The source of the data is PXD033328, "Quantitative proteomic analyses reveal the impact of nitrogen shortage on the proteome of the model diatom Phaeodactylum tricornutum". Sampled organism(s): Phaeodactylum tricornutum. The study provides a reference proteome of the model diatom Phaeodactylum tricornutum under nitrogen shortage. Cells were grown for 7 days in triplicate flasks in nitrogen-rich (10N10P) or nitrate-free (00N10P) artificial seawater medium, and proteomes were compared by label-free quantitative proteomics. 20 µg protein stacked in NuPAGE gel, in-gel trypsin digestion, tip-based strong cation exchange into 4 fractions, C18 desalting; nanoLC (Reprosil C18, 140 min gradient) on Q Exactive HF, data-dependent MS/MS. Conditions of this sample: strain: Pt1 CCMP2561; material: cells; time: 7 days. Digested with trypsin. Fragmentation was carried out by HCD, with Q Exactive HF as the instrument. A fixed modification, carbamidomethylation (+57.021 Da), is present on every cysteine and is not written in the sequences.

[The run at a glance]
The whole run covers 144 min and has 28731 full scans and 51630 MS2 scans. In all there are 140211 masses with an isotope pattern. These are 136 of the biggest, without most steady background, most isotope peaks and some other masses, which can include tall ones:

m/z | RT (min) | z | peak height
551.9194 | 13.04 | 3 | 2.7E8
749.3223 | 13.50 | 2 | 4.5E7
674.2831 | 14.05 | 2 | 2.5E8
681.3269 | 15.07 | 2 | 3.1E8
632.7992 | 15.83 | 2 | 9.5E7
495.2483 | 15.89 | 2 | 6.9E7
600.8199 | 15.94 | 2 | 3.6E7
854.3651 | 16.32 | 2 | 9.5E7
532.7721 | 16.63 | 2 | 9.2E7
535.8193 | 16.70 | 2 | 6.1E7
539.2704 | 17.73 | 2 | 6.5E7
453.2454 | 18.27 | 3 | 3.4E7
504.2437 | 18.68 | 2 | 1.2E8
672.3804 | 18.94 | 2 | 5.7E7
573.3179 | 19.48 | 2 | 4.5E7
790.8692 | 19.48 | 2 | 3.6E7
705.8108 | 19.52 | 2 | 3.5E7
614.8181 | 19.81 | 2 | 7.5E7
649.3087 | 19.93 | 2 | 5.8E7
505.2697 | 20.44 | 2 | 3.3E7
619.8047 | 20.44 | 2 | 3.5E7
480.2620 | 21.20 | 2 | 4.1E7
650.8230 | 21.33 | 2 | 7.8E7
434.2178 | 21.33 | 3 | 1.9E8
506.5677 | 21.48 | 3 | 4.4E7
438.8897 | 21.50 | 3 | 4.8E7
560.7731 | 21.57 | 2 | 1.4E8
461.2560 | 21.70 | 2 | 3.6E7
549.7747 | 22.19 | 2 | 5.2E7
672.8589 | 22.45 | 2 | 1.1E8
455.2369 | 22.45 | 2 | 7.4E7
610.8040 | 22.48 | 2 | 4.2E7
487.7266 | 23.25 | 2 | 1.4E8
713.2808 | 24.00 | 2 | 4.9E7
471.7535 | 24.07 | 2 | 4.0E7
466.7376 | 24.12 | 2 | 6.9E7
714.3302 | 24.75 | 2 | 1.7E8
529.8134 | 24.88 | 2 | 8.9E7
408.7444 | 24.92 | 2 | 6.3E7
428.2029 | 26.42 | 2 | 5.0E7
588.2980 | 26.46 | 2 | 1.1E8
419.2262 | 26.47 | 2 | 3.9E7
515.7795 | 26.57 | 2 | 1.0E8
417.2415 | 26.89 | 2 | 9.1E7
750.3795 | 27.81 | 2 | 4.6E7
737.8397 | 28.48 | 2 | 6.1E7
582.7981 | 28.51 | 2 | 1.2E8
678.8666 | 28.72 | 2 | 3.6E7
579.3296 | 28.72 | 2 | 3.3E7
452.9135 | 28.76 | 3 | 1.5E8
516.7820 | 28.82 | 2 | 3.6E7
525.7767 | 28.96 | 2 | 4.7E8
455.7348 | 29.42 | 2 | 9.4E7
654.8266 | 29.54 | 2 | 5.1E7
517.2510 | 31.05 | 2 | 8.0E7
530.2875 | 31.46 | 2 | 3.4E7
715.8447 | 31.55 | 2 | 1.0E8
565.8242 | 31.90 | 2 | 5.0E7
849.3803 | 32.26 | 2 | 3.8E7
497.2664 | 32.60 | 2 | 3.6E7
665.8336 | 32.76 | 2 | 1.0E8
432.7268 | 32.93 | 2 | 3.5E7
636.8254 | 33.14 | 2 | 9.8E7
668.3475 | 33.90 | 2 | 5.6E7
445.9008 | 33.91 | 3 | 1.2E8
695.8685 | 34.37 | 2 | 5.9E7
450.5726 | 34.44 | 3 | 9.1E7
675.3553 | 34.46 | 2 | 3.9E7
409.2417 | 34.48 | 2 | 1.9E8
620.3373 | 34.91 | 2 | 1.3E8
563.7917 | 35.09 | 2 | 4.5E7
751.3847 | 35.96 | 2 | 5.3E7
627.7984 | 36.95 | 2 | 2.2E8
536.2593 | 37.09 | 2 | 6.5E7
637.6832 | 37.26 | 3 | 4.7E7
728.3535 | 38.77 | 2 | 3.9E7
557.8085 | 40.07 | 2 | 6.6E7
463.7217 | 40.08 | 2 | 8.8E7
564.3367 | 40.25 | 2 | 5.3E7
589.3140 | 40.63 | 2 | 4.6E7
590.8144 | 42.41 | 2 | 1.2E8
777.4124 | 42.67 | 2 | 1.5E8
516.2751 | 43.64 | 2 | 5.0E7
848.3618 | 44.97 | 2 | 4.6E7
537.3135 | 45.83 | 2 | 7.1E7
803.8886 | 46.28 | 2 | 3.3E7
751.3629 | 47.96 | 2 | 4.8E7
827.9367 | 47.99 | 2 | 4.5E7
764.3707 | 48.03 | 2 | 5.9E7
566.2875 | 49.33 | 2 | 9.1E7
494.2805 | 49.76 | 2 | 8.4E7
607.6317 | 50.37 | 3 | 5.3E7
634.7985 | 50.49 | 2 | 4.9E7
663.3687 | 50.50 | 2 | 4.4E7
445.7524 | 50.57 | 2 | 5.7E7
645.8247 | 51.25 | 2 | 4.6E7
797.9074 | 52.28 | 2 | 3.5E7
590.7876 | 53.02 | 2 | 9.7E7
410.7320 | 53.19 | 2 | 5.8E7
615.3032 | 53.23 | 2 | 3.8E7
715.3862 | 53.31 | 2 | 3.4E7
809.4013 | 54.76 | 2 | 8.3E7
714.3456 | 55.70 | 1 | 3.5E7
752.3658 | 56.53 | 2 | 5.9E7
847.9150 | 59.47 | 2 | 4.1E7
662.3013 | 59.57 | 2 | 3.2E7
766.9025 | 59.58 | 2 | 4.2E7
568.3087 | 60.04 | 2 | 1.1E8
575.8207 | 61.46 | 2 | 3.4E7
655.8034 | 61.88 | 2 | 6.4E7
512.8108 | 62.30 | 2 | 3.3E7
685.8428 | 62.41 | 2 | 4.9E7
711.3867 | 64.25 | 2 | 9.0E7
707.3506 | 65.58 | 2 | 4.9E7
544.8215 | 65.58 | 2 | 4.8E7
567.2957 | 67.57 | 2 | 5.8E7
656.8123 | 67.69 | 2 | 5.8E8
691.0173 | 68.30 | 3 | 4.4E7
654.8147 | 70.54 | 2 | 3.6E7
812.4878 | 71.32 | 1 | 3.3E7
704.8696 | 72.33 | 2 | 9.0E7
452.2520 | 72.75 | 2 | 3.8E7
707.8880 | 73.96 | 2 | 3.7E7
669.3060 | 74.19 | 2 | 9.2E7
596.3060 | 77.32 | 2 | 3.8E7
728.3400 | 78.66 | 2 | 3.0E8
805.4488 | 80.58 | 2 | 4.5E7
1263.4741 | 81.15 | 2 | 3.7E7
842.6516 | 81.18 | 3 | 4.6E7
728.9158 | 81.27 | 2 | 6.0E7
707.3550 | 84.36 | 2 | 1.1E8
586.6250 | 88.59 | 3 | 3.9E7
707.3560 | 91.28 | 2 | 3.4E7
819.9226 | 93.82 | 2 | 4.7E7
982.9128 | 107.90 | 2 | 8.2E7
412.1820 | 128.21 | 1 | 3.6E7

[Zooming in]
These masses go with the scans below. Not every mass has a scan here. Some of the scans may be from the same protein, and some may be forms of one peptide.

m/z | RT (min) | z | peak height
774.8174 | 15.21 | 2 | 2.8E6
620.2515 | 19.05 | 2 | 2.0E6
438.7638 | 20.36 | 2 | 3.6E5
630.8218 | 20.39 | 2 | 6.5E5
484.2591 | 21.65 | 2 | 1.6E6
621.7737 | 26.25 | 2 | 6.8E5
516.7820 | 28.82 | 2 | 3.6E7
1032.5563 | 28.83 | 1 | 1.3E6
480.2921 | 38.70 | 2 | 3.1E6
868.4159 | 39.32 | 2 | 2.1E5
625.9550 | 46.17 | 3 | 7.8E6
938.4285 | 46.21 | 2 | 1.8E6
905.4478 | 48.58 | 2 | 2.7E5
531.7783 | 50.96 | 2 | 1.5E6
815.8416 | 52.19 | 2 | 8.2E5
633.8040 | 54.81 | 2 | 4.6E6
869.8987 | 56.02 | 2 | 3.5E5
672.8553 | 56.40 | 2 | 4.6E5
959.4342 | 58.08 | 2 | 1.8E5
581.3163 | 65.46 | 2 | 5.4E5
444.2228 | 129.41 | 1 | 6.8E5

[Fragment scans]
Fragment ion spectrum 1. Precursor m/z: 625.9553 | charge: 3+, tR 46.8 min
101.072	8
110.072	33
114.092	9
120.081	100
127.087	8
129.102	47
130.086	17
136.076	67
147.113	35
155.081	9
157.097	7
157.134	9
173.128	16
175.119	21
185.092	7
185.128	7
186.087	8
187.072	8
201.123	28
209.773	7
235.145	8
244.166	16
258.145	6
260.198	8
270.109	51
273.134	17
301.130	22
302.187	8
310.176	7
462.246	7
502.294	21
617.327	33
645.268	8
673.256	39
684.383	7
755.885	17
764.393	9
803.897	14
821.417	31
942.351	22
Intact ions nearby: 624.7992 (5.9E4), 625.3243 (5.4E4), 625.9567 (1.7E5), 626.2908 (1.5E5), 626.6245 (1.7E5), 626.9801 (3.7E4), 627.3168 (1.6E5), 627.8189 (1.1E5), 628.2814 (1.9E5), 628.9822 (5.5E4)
Assignments: 101.07 imm(Q); 110.07 imm(H); 120.08 imm(F); 127.09 int. PG-CO; 129.10 y1-H2O; 130.09 y1-NH3; 136.08 imm(Y); 147.11 y1; 155.08 int. PG; 186.09 int. GQ; 187.07 int. GE; 260.20 y2; 270.11 int. PGD; 273.13 a2; 301.13 b2; 502.29 y5; 617.33 y6; 645.27 a6; 673.26 b6; 764.39 y7; 821.42 y8; 942.35 b9
Likeliest peptide: HYGEGEPGDLGFDGGQLK
Probability correct: 99%
Source protein: Protein fucoxanthin chlorophyll a/c protein (Lhcr3, B7FSP4)

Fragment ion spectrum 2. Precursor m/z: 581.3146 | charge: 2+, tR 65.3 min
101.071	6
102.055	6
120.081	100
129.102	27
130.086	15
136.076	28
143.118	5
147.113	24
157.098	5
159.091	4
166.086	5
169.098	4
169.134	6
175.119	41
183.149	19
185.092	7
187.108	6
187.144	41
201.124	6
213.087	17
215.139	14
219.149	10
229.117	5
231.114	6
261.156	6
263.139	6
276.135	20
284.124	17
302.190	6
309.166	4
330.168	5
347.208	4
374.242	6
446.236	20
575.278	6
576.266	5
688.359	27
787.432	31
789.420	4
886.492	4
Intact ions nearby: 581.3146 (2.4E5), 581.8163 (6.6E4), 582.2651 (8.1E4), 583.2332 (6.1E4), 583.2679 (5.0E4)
Assignments: 101.07 a2; 102.06 imm(E); 120.08 imm(F); 129.10 int. GV-CO; 157.10 int. GV; 175.12 y1; 276.14 b3; 446.24 y4; 575.28 y5; 688.36 y6; 787.43 y7; 886.49 y8
Likeliest peptide: GAFVVLEGVDR
Probability correct: 99%
Source protein: dTMP kinase (PTTT1_LOCUS6843, A0A8J9X125)

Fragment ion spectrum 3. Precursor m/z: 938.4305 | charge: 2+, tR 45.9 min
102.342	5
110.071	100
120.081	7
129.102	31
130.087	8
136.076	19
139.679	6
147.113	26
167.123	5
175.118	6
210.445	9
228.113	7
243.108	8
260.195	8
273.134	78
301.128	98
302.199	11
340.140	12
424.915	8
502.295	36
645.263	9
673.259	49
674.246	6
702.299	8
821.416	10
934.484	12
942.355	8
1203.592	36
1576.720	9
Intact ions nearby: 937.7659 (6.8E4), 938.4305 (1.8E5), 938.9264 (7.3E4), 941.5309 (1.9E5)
Same neutral mass as scan 1, in a different charge state. The peaks in common include scan 1's b2, b6, b9, y1, y2, y5 and y8.
Assignments: 110.07 imm(H); 120.08 imm(F); 129.10 y1-H2O; 130.09 y1-NH3; 136.08 imm(Y); 147.11 y1; 243.11 int. GGQ; 260.20 y2; 273.13 a2; 301.13 b2; 340.14 b3-H2O; 502.30 y5; 645.26 a6; 673.26 b6; 821.42 y8; 934.48 y9; 942.36 b9; 1203.59 y12
Likeliest peptide: HYGEGEPGDLGFDGGQLK
Probability correct: 90%
Source protein: Protein fucoxanthin chlorophyll a/c protein (Lhcr3, B7FSP4)

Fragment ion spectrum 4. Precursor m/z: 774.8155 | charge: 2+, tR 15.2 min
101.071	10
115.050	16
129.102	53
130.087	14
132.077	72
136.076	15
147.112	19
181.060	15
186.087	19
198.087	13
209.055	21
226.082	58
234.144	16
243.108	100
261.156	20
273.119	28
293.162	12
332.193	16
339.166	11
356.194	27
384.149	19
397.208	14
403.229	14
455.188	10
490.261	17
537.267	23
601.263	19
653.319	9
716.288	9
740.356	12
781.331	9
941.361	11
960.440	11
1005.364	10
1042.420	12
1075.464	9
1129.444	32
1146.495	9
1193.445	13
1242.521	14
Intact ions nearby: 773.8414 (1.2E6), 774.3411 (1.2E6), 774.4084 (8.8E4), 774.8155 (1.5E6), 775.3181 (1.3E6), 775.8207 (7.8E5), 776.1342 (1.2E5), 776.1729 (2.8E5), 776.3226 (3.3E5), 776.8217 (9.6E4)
Assignments: 101.07 imm(Q); 129.10 y1-H2O; 130.09 y1-NH3; 136.08 imm(Y); 147.11 y1; 226.08 b2-NH3; 234.14 y2; 243.11 b2; 339.17 b3-NH3; 356.19 b3; 397.21 y3; 537.27 y5-CH4SO; 601.26 y5; 716.29 y6; 781.33 y7-CH4SO; 941.36 y8-CH4SO; 1005.36 y8; 1042.42 y9-CH4SO; 1129.44 y10-CH4SO; 1193.45 y10; 1242.52 y11-CH4SO
Likeliest peptide: NQLSTCEDGM(+15.99)YSK
Probability correct: 99%
Source protein: Phytase-like domain-containing protein (PHATRDRAFT_42786, B7FPJ1)
Likely co-fragmented peptide: QSGQADGYSYSAANK [z=2] - 261.16 y2; 273.12 b3; 332.19 y3; 403.23 y4; 490.26 y5; 740.36 y7; 960.44 y9; 1075.46 y10

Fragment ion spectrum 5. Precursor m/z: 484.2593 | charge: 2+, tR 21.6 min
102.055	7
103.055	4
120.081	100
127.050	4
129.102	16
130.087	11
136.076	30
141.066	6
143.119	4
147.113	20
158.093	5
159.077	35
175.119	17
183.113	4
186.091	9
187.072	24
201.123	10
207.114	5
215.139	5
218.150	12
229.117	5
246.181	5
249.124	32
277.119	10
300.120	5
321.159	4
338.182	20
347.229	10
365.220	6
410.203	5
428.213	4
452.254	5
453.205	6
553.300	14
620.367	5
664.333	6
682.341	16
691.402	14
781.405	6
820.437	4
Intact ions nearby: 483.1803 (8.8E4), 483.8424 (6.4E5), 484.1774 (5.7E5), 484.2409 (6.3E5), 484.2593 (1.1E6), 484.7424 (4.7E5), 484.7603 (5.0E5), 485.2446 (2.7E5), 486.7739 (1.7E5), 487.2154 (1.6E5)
Assignments: 102.06 imm(E); 120.08 imm(F); 129.10 y1-H2O; 130.09 y1-NH3; 141.07 int. AS-H2O; 147.11 y1; 159.08 int. AS; 183.11 int. VT-H2O; 201.12 int. VT; 215.14 y4-NH3^2+; 246.18 y2; 249.12 a2; 277.12 b2; 347.23 y3; 620.37 y6; 691.40 y7; 820.44 y8
Likeliest peptide: FEASSVTVK
Probability correct: 99%
Source protein: Phytase-like domain-containing protein (PHATRDRAFT_42786, B7FPJ1)

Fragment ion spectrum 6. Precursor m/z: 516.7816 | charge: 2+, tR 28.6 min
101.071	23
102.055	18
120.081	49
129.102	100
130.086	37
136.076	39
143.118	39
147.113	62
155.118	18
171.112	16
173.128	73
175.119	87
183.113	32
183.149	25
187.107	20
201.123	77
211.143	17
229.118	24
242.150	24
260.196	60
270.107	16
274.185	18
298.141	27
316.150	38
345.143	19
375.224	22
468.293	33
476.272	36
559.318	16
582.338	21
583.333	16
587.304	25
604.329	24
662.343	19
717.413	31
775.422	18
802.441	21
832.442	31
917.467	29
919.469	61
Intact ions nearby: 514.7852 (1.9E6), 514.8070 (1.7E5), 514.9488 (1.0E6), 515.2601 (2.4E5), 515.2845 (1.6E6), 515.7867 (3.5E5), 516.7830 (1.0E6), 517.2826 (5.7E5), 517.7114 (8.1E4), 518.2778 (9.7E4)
Assignments: 101.07 imm(Q); 129.10 y1-H2O; 130.09 y1-NH3; 147.11 y1; 173.13 a2; 183.11 b2-H2O; 201.12 b2; 229.12 int. DI; 242.15 int. IQ; 260.20 y2; 298.14 b3-H2O; 316.15 b3; 345.14 int. QTD; 375.22 y3; 476.27 y4; 587.30 y5-NH3; 604.33 y5; 717.41 y6; 832.44 y7; 919.47 y8
Likeliest peptide: LSDIQTDLK
Probability correct: 99%
Source protein: Protein fucoxanthin chlorophyll a/c protein (Lhcr3, B7FSP4)

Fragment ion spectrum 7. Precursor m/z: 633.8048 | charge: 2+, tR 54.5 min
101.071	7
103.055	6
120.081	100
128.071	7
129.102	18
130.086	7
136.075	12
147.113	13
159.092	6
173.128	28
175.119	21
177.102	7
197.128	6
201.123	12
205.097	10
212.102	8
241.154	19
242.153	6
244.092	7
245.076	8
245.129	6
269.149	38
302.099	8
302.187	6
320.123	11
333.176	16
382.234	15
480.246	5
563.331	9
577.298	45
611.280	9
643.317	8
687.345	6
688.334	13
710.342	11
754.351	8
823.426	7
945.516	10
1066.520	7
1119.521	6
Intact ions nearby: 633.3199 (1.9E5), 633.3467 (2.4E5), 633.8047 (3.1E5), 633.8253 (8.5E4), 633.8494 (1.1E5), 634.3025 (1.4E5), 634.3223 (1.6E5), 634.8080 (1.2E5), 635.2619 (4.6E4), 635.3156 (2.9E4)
Assignments: 101.07 imm(Q); 120.08 imm(F); 129.10 y1-H2O; 130.09 y1-NH3; 147.11 y1; 177.10 a2; 205.10 b2; 245.08 int. DE; 245.13 int. PF; 302.10 int. GDE; 320.12 b3; 333.18 y3; 480.25 y4; 577.30 y5; 687.35 y6-H2O; 688.33 y6-NH3; 1119.52 y10
Likeliest peptide: FGDELQPFGEK
Probability correct: 99%
Source protein: Phytase-like domain-containing protein (PHATRDRAFT_42786, B7FPJ1)

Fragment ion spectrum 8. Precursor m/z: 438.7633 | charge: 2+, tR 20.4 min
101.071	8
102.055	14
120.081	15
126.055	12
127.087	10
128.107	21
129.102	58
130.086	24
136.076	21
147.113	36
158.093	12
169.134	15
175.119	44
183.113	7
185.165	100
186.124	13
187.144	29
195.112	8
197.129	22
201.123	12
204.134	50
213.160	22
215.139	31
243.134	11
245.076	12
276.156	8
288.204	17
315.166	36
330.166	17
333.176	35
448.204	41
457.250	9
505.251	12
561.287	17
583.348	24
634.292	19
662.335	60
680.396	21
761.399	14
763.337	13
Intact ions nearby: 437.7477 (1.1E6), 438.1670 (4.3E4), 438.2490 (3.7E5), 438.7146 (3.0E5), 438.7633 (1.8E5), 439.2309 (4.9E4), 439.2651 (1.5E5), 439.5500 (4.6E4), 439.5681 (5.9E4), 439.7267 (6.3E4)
Assignments: 102.06 imm(E); 169.13 a2; 197.13 b2; 276.16 y2; 583.35 y5; 680.40 y6
Likeliest peptide: VPPPPIKE
Probability correct: 45%
Source protein: Uncharacterized protein (PHATRDRAFT_41522, B7GEF9), if the peptide is right
Likely co-fragmented peptide: IVTLDEGK [z=2] - 147.11 y1; 204.13 y2; 213.16 b2; 333.18 y3; 448.20 y4; 561.29 y5; 662.34 y6; 761.40 y7

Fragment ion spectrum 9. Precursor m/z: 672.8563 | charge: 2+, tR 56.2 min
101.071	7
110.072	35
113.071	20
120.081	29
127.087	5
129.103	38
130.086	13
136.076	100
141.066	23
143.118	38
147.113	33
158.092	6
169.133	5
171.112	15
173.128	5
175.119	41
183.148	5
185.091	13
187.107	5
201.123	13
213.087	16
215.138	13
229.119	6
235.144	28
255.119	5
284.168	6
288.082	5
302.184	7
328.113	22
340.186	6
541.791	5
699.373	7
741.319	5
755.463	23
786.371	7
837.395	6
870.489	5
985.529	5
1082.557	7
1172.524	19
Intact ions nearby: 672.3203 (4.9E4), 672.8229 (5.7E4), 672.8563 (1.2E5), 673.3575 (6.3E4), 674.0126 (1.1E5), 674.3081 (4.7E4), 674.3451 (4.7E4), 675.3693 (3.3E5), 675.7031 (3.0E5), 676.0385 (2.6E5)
Assignments: 129.10 y1-H2O; 130.09 y1-NH3; 136.08 imm(Y); 147.11 y1; 235.14 a2; 328.11 int. PDD; 340.19 int. PIE; 541.79 y10^2+; 755.46 y7; 870.49 y8; 985.53 y9; 1082.56 y10
Likeliest peptide: VYPDDPIEVAVK
Probability correct: 90%
Source protein: Uncharacterized protein (PHATRDRAFT_41522, B7GEF9)

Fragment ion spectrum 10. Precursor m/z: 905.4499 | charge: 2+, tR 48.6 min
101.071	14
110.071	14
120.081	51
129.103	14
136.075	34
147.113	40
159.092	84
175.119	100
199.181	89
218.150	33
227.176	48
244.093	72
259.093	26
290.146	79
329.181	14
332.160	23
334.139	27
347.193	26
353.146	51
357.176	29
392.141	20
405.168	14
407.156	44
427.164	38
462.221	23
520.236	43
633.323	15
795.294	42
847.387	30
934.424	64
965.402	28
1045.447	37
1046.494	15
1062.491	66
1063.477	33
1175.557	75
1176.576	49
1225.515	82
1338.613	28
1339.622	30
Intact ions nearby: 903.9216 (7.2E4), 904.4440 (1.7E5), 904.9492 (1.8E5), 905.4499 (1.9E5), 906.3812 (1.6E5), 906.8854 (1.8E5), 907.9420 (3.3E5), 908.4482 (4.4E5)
Assignments: 101.07 imm(Q); 136.08 imm(Y); 175.12 y1; 199.18 a2; 227.18 b2; 244.09 int. DQ; 290.15 y2; 329.18 int. LQS; 357.18 int. IDQ; 405.17 y3; 407.16 int. DQY; 520.24 int. IDQY; 633.32 b5; 847.39 y7; 934.42 y8; 1045.45 y9-NH3; 1062.49 y9; 1175.56 y10; 1176.58 b10; 1338.61 y11; 1339.62 y11 isotope
Likeliest peptide: IIDQYLQSSQNLDDR as its M+2 isotope
Probability correct: 99%
Source protein: dTMP kinase (PTTT1_LOCUS6843, A0A8J9X125)

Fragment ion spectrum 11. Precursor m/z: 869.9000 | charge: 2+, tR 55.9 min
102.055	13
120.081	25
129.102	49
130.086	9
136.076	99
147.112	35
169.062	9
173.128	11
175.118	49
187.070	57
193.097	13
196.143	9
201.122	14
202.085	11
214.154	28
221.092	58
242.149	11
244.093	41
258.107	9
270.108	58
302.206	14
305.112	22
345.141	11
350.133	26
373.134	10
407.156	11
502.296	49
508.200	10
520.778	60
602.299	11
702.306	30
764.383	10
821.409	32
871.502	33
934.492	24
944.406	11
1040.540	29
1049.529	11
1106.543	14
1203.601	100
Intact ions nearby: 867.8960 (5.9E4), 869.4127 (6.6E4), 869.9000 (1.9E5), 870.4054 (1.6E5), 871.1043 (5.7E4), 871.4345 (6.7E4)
Against scan 1, this peptide measures about 137.06 Da lighter. Recurring here: scan 1's y1, y5, y7 and y8.
Assignments: 102.06 imm(E); 120.08 imm(F); 129.10 y1-H2O; 130.09 y1-NH3; 136.08 imm(Y); 147.11 y1; 169.06 int. GE-H2O; 187.07 int. GE; 193.10 a2; 214.15 int. QL-CO; 221.09 b2; 242.15 int. QL; 244.09 int. GEG; 270.11 int. PGD; 350.13 b3; 373.13 int. GEGE; 407.16 b4; 502.30 y5; 602.30 y12^2+; 764.38 y7; 821.41 y8; 934.49 y9; 1049.53 y10; 1106.54 y11; 1203.60 y12
Likeliest peptide: YGEGEPGDLGFDGGQLK
Probability correct: 99%
Source protein: Protein fucoxanthin chlorophyll a/c protein (Lhcr3, B7FSP4)

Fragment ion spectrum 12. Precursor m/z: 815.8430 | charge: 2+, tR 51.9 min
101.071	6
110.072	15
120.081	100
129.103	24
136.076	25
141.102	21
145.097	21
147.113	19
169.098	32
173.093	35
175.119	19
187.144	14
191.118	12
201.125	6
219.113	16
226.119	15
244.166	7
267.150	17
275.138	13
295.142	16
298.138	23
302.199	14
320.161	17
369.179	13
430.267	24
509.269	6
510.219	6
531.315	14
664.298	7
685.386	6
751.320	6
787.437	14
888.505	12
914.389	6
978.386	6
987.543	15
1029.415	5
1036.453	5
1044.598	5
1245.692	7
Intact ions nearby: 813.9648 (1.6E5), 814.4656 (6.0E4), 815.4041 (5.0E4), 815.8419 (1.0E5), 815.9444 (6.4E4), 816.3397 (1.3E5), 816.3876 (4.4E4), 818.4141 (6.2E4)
Assignments: 120.08 imm(F); 129.10 y1-H2O; 136.08 imm(Y); 145.10 a2; 147.11 y1; 173.09 b2; 320.16 b3; 510.22 y4; 664.30 y6-CH4SO; 914.39 y8-CH4SO; 978.39 y8; 1029.42 y9-CH4SO
Likeliest peptide: TAFFADYSAM(+15.99)TM(+15.99)DK
Probability correct: 75%
Source protein: Phytase-like domain-containing protein (PHATRDRAFT_42786, B7FPJ1), if the peptide is right

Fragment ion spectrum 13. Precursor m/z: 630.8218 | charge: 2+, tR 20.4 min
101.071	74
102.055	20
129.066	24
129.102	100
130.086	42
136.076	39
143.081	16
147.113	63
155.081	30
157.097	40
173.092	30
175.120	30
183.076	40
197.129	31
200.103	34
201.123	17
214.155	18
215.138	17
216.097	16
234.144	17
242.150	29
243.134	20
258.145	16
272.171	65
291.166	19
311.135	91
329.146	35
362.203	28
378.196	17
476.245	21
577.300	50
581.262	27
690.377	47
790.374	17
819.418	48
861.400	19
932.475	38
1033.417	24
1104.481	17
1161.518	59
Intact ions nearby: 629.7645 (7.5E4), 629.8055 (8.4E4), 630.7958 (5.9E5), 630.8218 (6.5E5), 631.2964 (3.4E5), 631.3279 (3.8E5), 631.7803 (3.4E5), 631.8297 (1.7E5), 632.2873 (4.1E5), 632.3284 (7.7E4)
Assignments: 101.07 imm(Q); 102.06 a1; 129.10 y1-H2O; 130.09 y1-NH3; 147.11 y1; 173.09 a2; 183.08 b2-H2O; 258.15 y2-NH3; 311.14 b3-H2O; 329.15 b3; 362.20 y3; 476.25 y4; 577.30 y5; 690.38 y6; 819.42 y7
Likeliest peptide: EAQLEITNSQK
Probability correct: 90%
Source protein: ATP synthase subunit b', chloroplastic (atpF2, A0T0E8)

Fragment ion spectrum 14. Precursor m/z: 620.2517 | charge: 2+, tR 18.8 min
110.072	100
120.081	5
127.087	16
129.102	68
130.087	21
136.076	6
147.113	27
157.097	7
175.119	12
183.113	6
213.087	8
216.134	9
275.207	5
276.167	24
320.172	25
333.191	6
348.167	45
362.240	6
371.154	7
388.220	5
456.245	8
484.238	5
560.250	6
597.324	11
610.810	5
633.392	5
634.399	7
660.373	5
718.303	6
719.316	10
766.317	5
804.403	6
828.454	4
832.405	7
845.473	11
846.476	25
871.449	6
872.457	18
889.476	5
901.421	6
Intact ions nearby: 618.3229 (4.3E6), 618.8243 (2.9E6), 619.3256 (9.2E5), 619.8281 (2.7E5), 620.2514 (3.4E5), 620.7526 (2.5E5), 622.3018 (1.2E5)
Assignments: 129.10 a2; 130.09 y1-NH3; 147.11 y1; 157.10 b2; 216.13 a3; 333.19 y2; 766.32 y6
Likeliest peptide: GVSDDGSCEWK
Probability correct: 90%
Source protein: Phytase-like domain-containing protein (PHATRDRAFT_42786, B7FPJ1)

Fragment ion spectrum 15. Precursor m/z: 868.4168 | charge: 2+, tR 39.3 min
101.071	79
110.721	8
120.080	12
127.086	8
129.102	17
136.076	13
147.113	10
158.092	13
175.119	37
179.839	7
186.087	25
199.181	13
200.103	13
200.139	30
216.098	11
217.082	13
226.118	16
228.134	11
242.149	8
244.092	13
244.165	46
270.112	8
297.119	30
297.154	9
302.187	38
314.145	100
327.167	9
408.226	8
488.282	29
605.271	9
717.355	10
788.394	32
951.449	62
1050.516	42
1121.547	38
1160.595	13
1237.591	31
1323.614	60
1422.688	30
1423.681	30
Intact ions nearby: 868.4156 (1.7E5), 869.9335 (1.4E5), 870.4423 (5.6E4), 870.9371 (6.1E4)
Assignments: 101.07 imm(Q); 136.08 imm(Y); 158.09 a2; 175.12 y1; 186.09 b2; 200.10 int. AQ; 200.14 int. QV-CO; 228.13 int. QV; 297.12 b3-NH3; 314.15 b3; 488.28 y4; 717.36 y6; 788.39 y7; 951.45 y8; 1050.52 y9; 1121.55 y10; 1323.61 y12; 1422.69 y13; 1423.68 y13 isotope
Likeliest peptide: NAQVSDAVYANDEALR
Probability correct: 99%
Source protein: Uncharacterized protein (PHATRDRAFT_41522, B7GEF9)

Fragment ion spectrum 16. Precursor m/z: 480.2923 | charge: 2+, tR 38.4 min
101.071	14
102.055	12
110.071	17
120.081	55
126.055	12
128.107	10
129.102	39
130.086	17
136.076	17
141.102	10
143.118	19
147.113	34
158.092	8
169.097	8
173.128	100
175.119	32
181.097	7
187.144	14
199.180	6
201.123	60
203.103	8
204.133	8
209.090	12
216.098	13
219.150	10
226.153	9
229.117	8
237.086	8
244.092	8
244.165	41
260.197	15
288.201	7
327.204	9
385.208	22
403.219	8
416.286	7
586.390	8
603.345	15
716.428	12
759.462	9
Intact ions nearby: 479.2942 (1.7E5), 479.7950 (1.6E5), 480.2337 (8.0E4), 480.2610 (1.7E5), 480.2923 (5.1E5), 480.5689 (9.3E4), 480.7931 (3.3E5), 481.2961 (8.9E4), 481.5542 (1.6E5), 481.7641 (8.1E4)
Assignments: 129.10 y1-H2O; 130.09 y1-NH3; 147.11 y1; 173.13 a2; 201.12 b2; 203.10 int. TT; 226.15 y2-H2O; 244.17 y2; 385.21 b4-H2O; 403.22 b4; 603.35 b6; 716.43 b7; 759.46 y7
Likeliest peptide: TVTTISIPK
Probability correct: 99%
Source protein: Phytase-like domain-containing protein (PHATRDRAFT_42786, B7FPJ1)

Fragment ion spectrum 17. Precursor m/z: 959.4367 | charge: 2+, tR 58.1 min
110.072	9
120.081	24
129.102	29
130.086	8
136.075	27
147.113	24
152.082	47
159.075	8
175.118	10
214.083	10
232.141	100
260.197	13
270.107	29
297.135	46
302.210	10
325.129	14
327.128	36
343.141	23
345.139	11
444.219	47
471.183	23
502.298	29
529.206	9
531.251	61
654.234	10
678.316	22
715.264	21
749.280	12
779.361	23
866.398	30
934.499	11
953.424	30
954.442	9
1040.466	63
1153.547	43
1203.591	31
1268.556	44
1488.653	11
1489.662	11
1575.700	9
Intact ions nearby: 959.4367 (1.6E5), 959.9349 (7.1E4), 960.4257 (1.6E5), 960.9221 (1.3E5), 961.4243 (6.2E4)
Assignments: 110.07 imm(H); 120.08 imm(F); 129.10 y1-H2O; 130.09 y1-NH3; 136.08 imm(Y); 147.11 y1; 152.08 a1; 260.20 y2; 270.11 int. PGD; 325.13 b2-H2O; 343.14 b2; 502.30 y5; 529.21 b4; 715.26 b6; 779.36 y16-H2O^2+; 934.50 y9; 1203.59 y12; 1575.70 y16
Likeliest peptide: (+42.01)-HYGEGEPGDLGFDGGQLK
Probability correct: 35%
Source protein: Protein fucoxanthin chlorophyll a/c protein (Lhcr3, B7FSP4), if the peptide is right

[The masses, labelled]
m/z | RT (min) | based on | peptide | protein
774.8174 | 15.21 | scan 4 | NQLSTCEDGM(+15.99)YSK | Phytase-like domain-containing protein (B7FPJ1)
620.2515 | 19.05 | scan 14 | GVSDDGSCEWK | Phytase-like domain-containing protein (B7FPJ1)
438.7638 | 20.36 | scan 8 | VPPPPIKE (only a guess) | Uncharacterized protein (B7GEF9), if the peptide is right
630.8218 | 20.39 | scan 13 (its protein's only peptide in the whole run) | EAQLEITNSQK | atpF2 (rests on one peptide)
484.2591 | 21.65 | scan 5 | FEASSVTVK | Phytase-like domain-containing protein (B7FPJ1)
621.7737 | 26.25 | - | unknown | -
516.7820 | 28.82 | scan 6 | LSDIQTDLK | Lhcr3
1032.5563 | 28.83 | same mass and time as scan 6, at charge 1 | LSDIQTDLK | Lhcr3
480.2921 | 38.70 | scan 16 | TVTTISIPK | Phytase-like domain-containing protein (B7FPJ1)
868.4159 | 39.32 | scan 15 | NAQVSDAVYANDEALR | Uncharacterized protein (B7GEF9)
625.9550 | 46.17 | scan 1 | HYGEGEPGDLGFDGGQLK | Lhcr3
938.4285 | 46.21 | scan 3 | HYGEGEPGDLGFDGGQLK | Lhcr3
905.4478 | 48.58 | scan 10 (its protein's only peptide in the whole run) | IIDQYLQSSQNLDDR as its M+2 isotope | dTMP kinase (A0A8J9X125) (rests on one peptide)
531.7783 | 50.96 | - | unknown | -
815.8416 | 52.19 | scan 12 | TAFFADYSAM(+15.99)TM(+15.99)DK (uncertain) | Phytase-like domain-containing protein (B7FPJ1), if the peptide is right
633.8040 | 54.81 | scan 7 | FGDELQPFGEK | Phytase-like domain-containing protein (B7FPJ1)
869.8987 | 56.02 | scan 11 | YGEGEPGDLGFDGGQLK | Lhcr3
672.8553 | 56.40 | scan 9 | VYPDDPIEVAVK | Uncharacterized protein (B7GEF9)
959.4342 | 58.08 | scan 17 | (+42.01)-HYGEGEPGDLGFDGGQLK (only a guess) | Lhcr3, if the peptide is right
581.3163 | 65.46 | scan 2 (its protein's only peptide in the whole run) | GAFVVLEGVDR | dTMP kinase (A0A8J9X125) (rests on one peptide)
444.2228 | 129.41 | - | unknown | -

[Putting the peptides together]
- Scans 1, 3, 6 and 11: 3 peptides of Protein fucoxanthin chlorophyll a/c protein (Lhcr3, B7FSP4). These scans cover residues 65-73 and 142-159 of its 199 residues. Scan 17 may belong here too.
- Scans 2 and 10: 2 peptides of dTMP kinase (PTTT1_LOCUS6843, A0A8J9X125). These scans cover residues 11-21 and 57-71 of its 156 residues.
- Scans 4, 5, 7, 14 and 16: 5 peptides of Phytase-like domain-containing protein (PHATRDRAFT_42786, B7FPJ1). These scans cover residues 98-110, 134-142, 159-169 and 285-304 of its 418 residues. Scan 12 may belong here too.
- Scans 9 and 15: 2 peptides of Uncharacterized protein (PHATRDRAFT_41522, B7GEF9). These scans cover residues 98-113 and 138-149 of its 182 residues. Scan 8 may belong here too.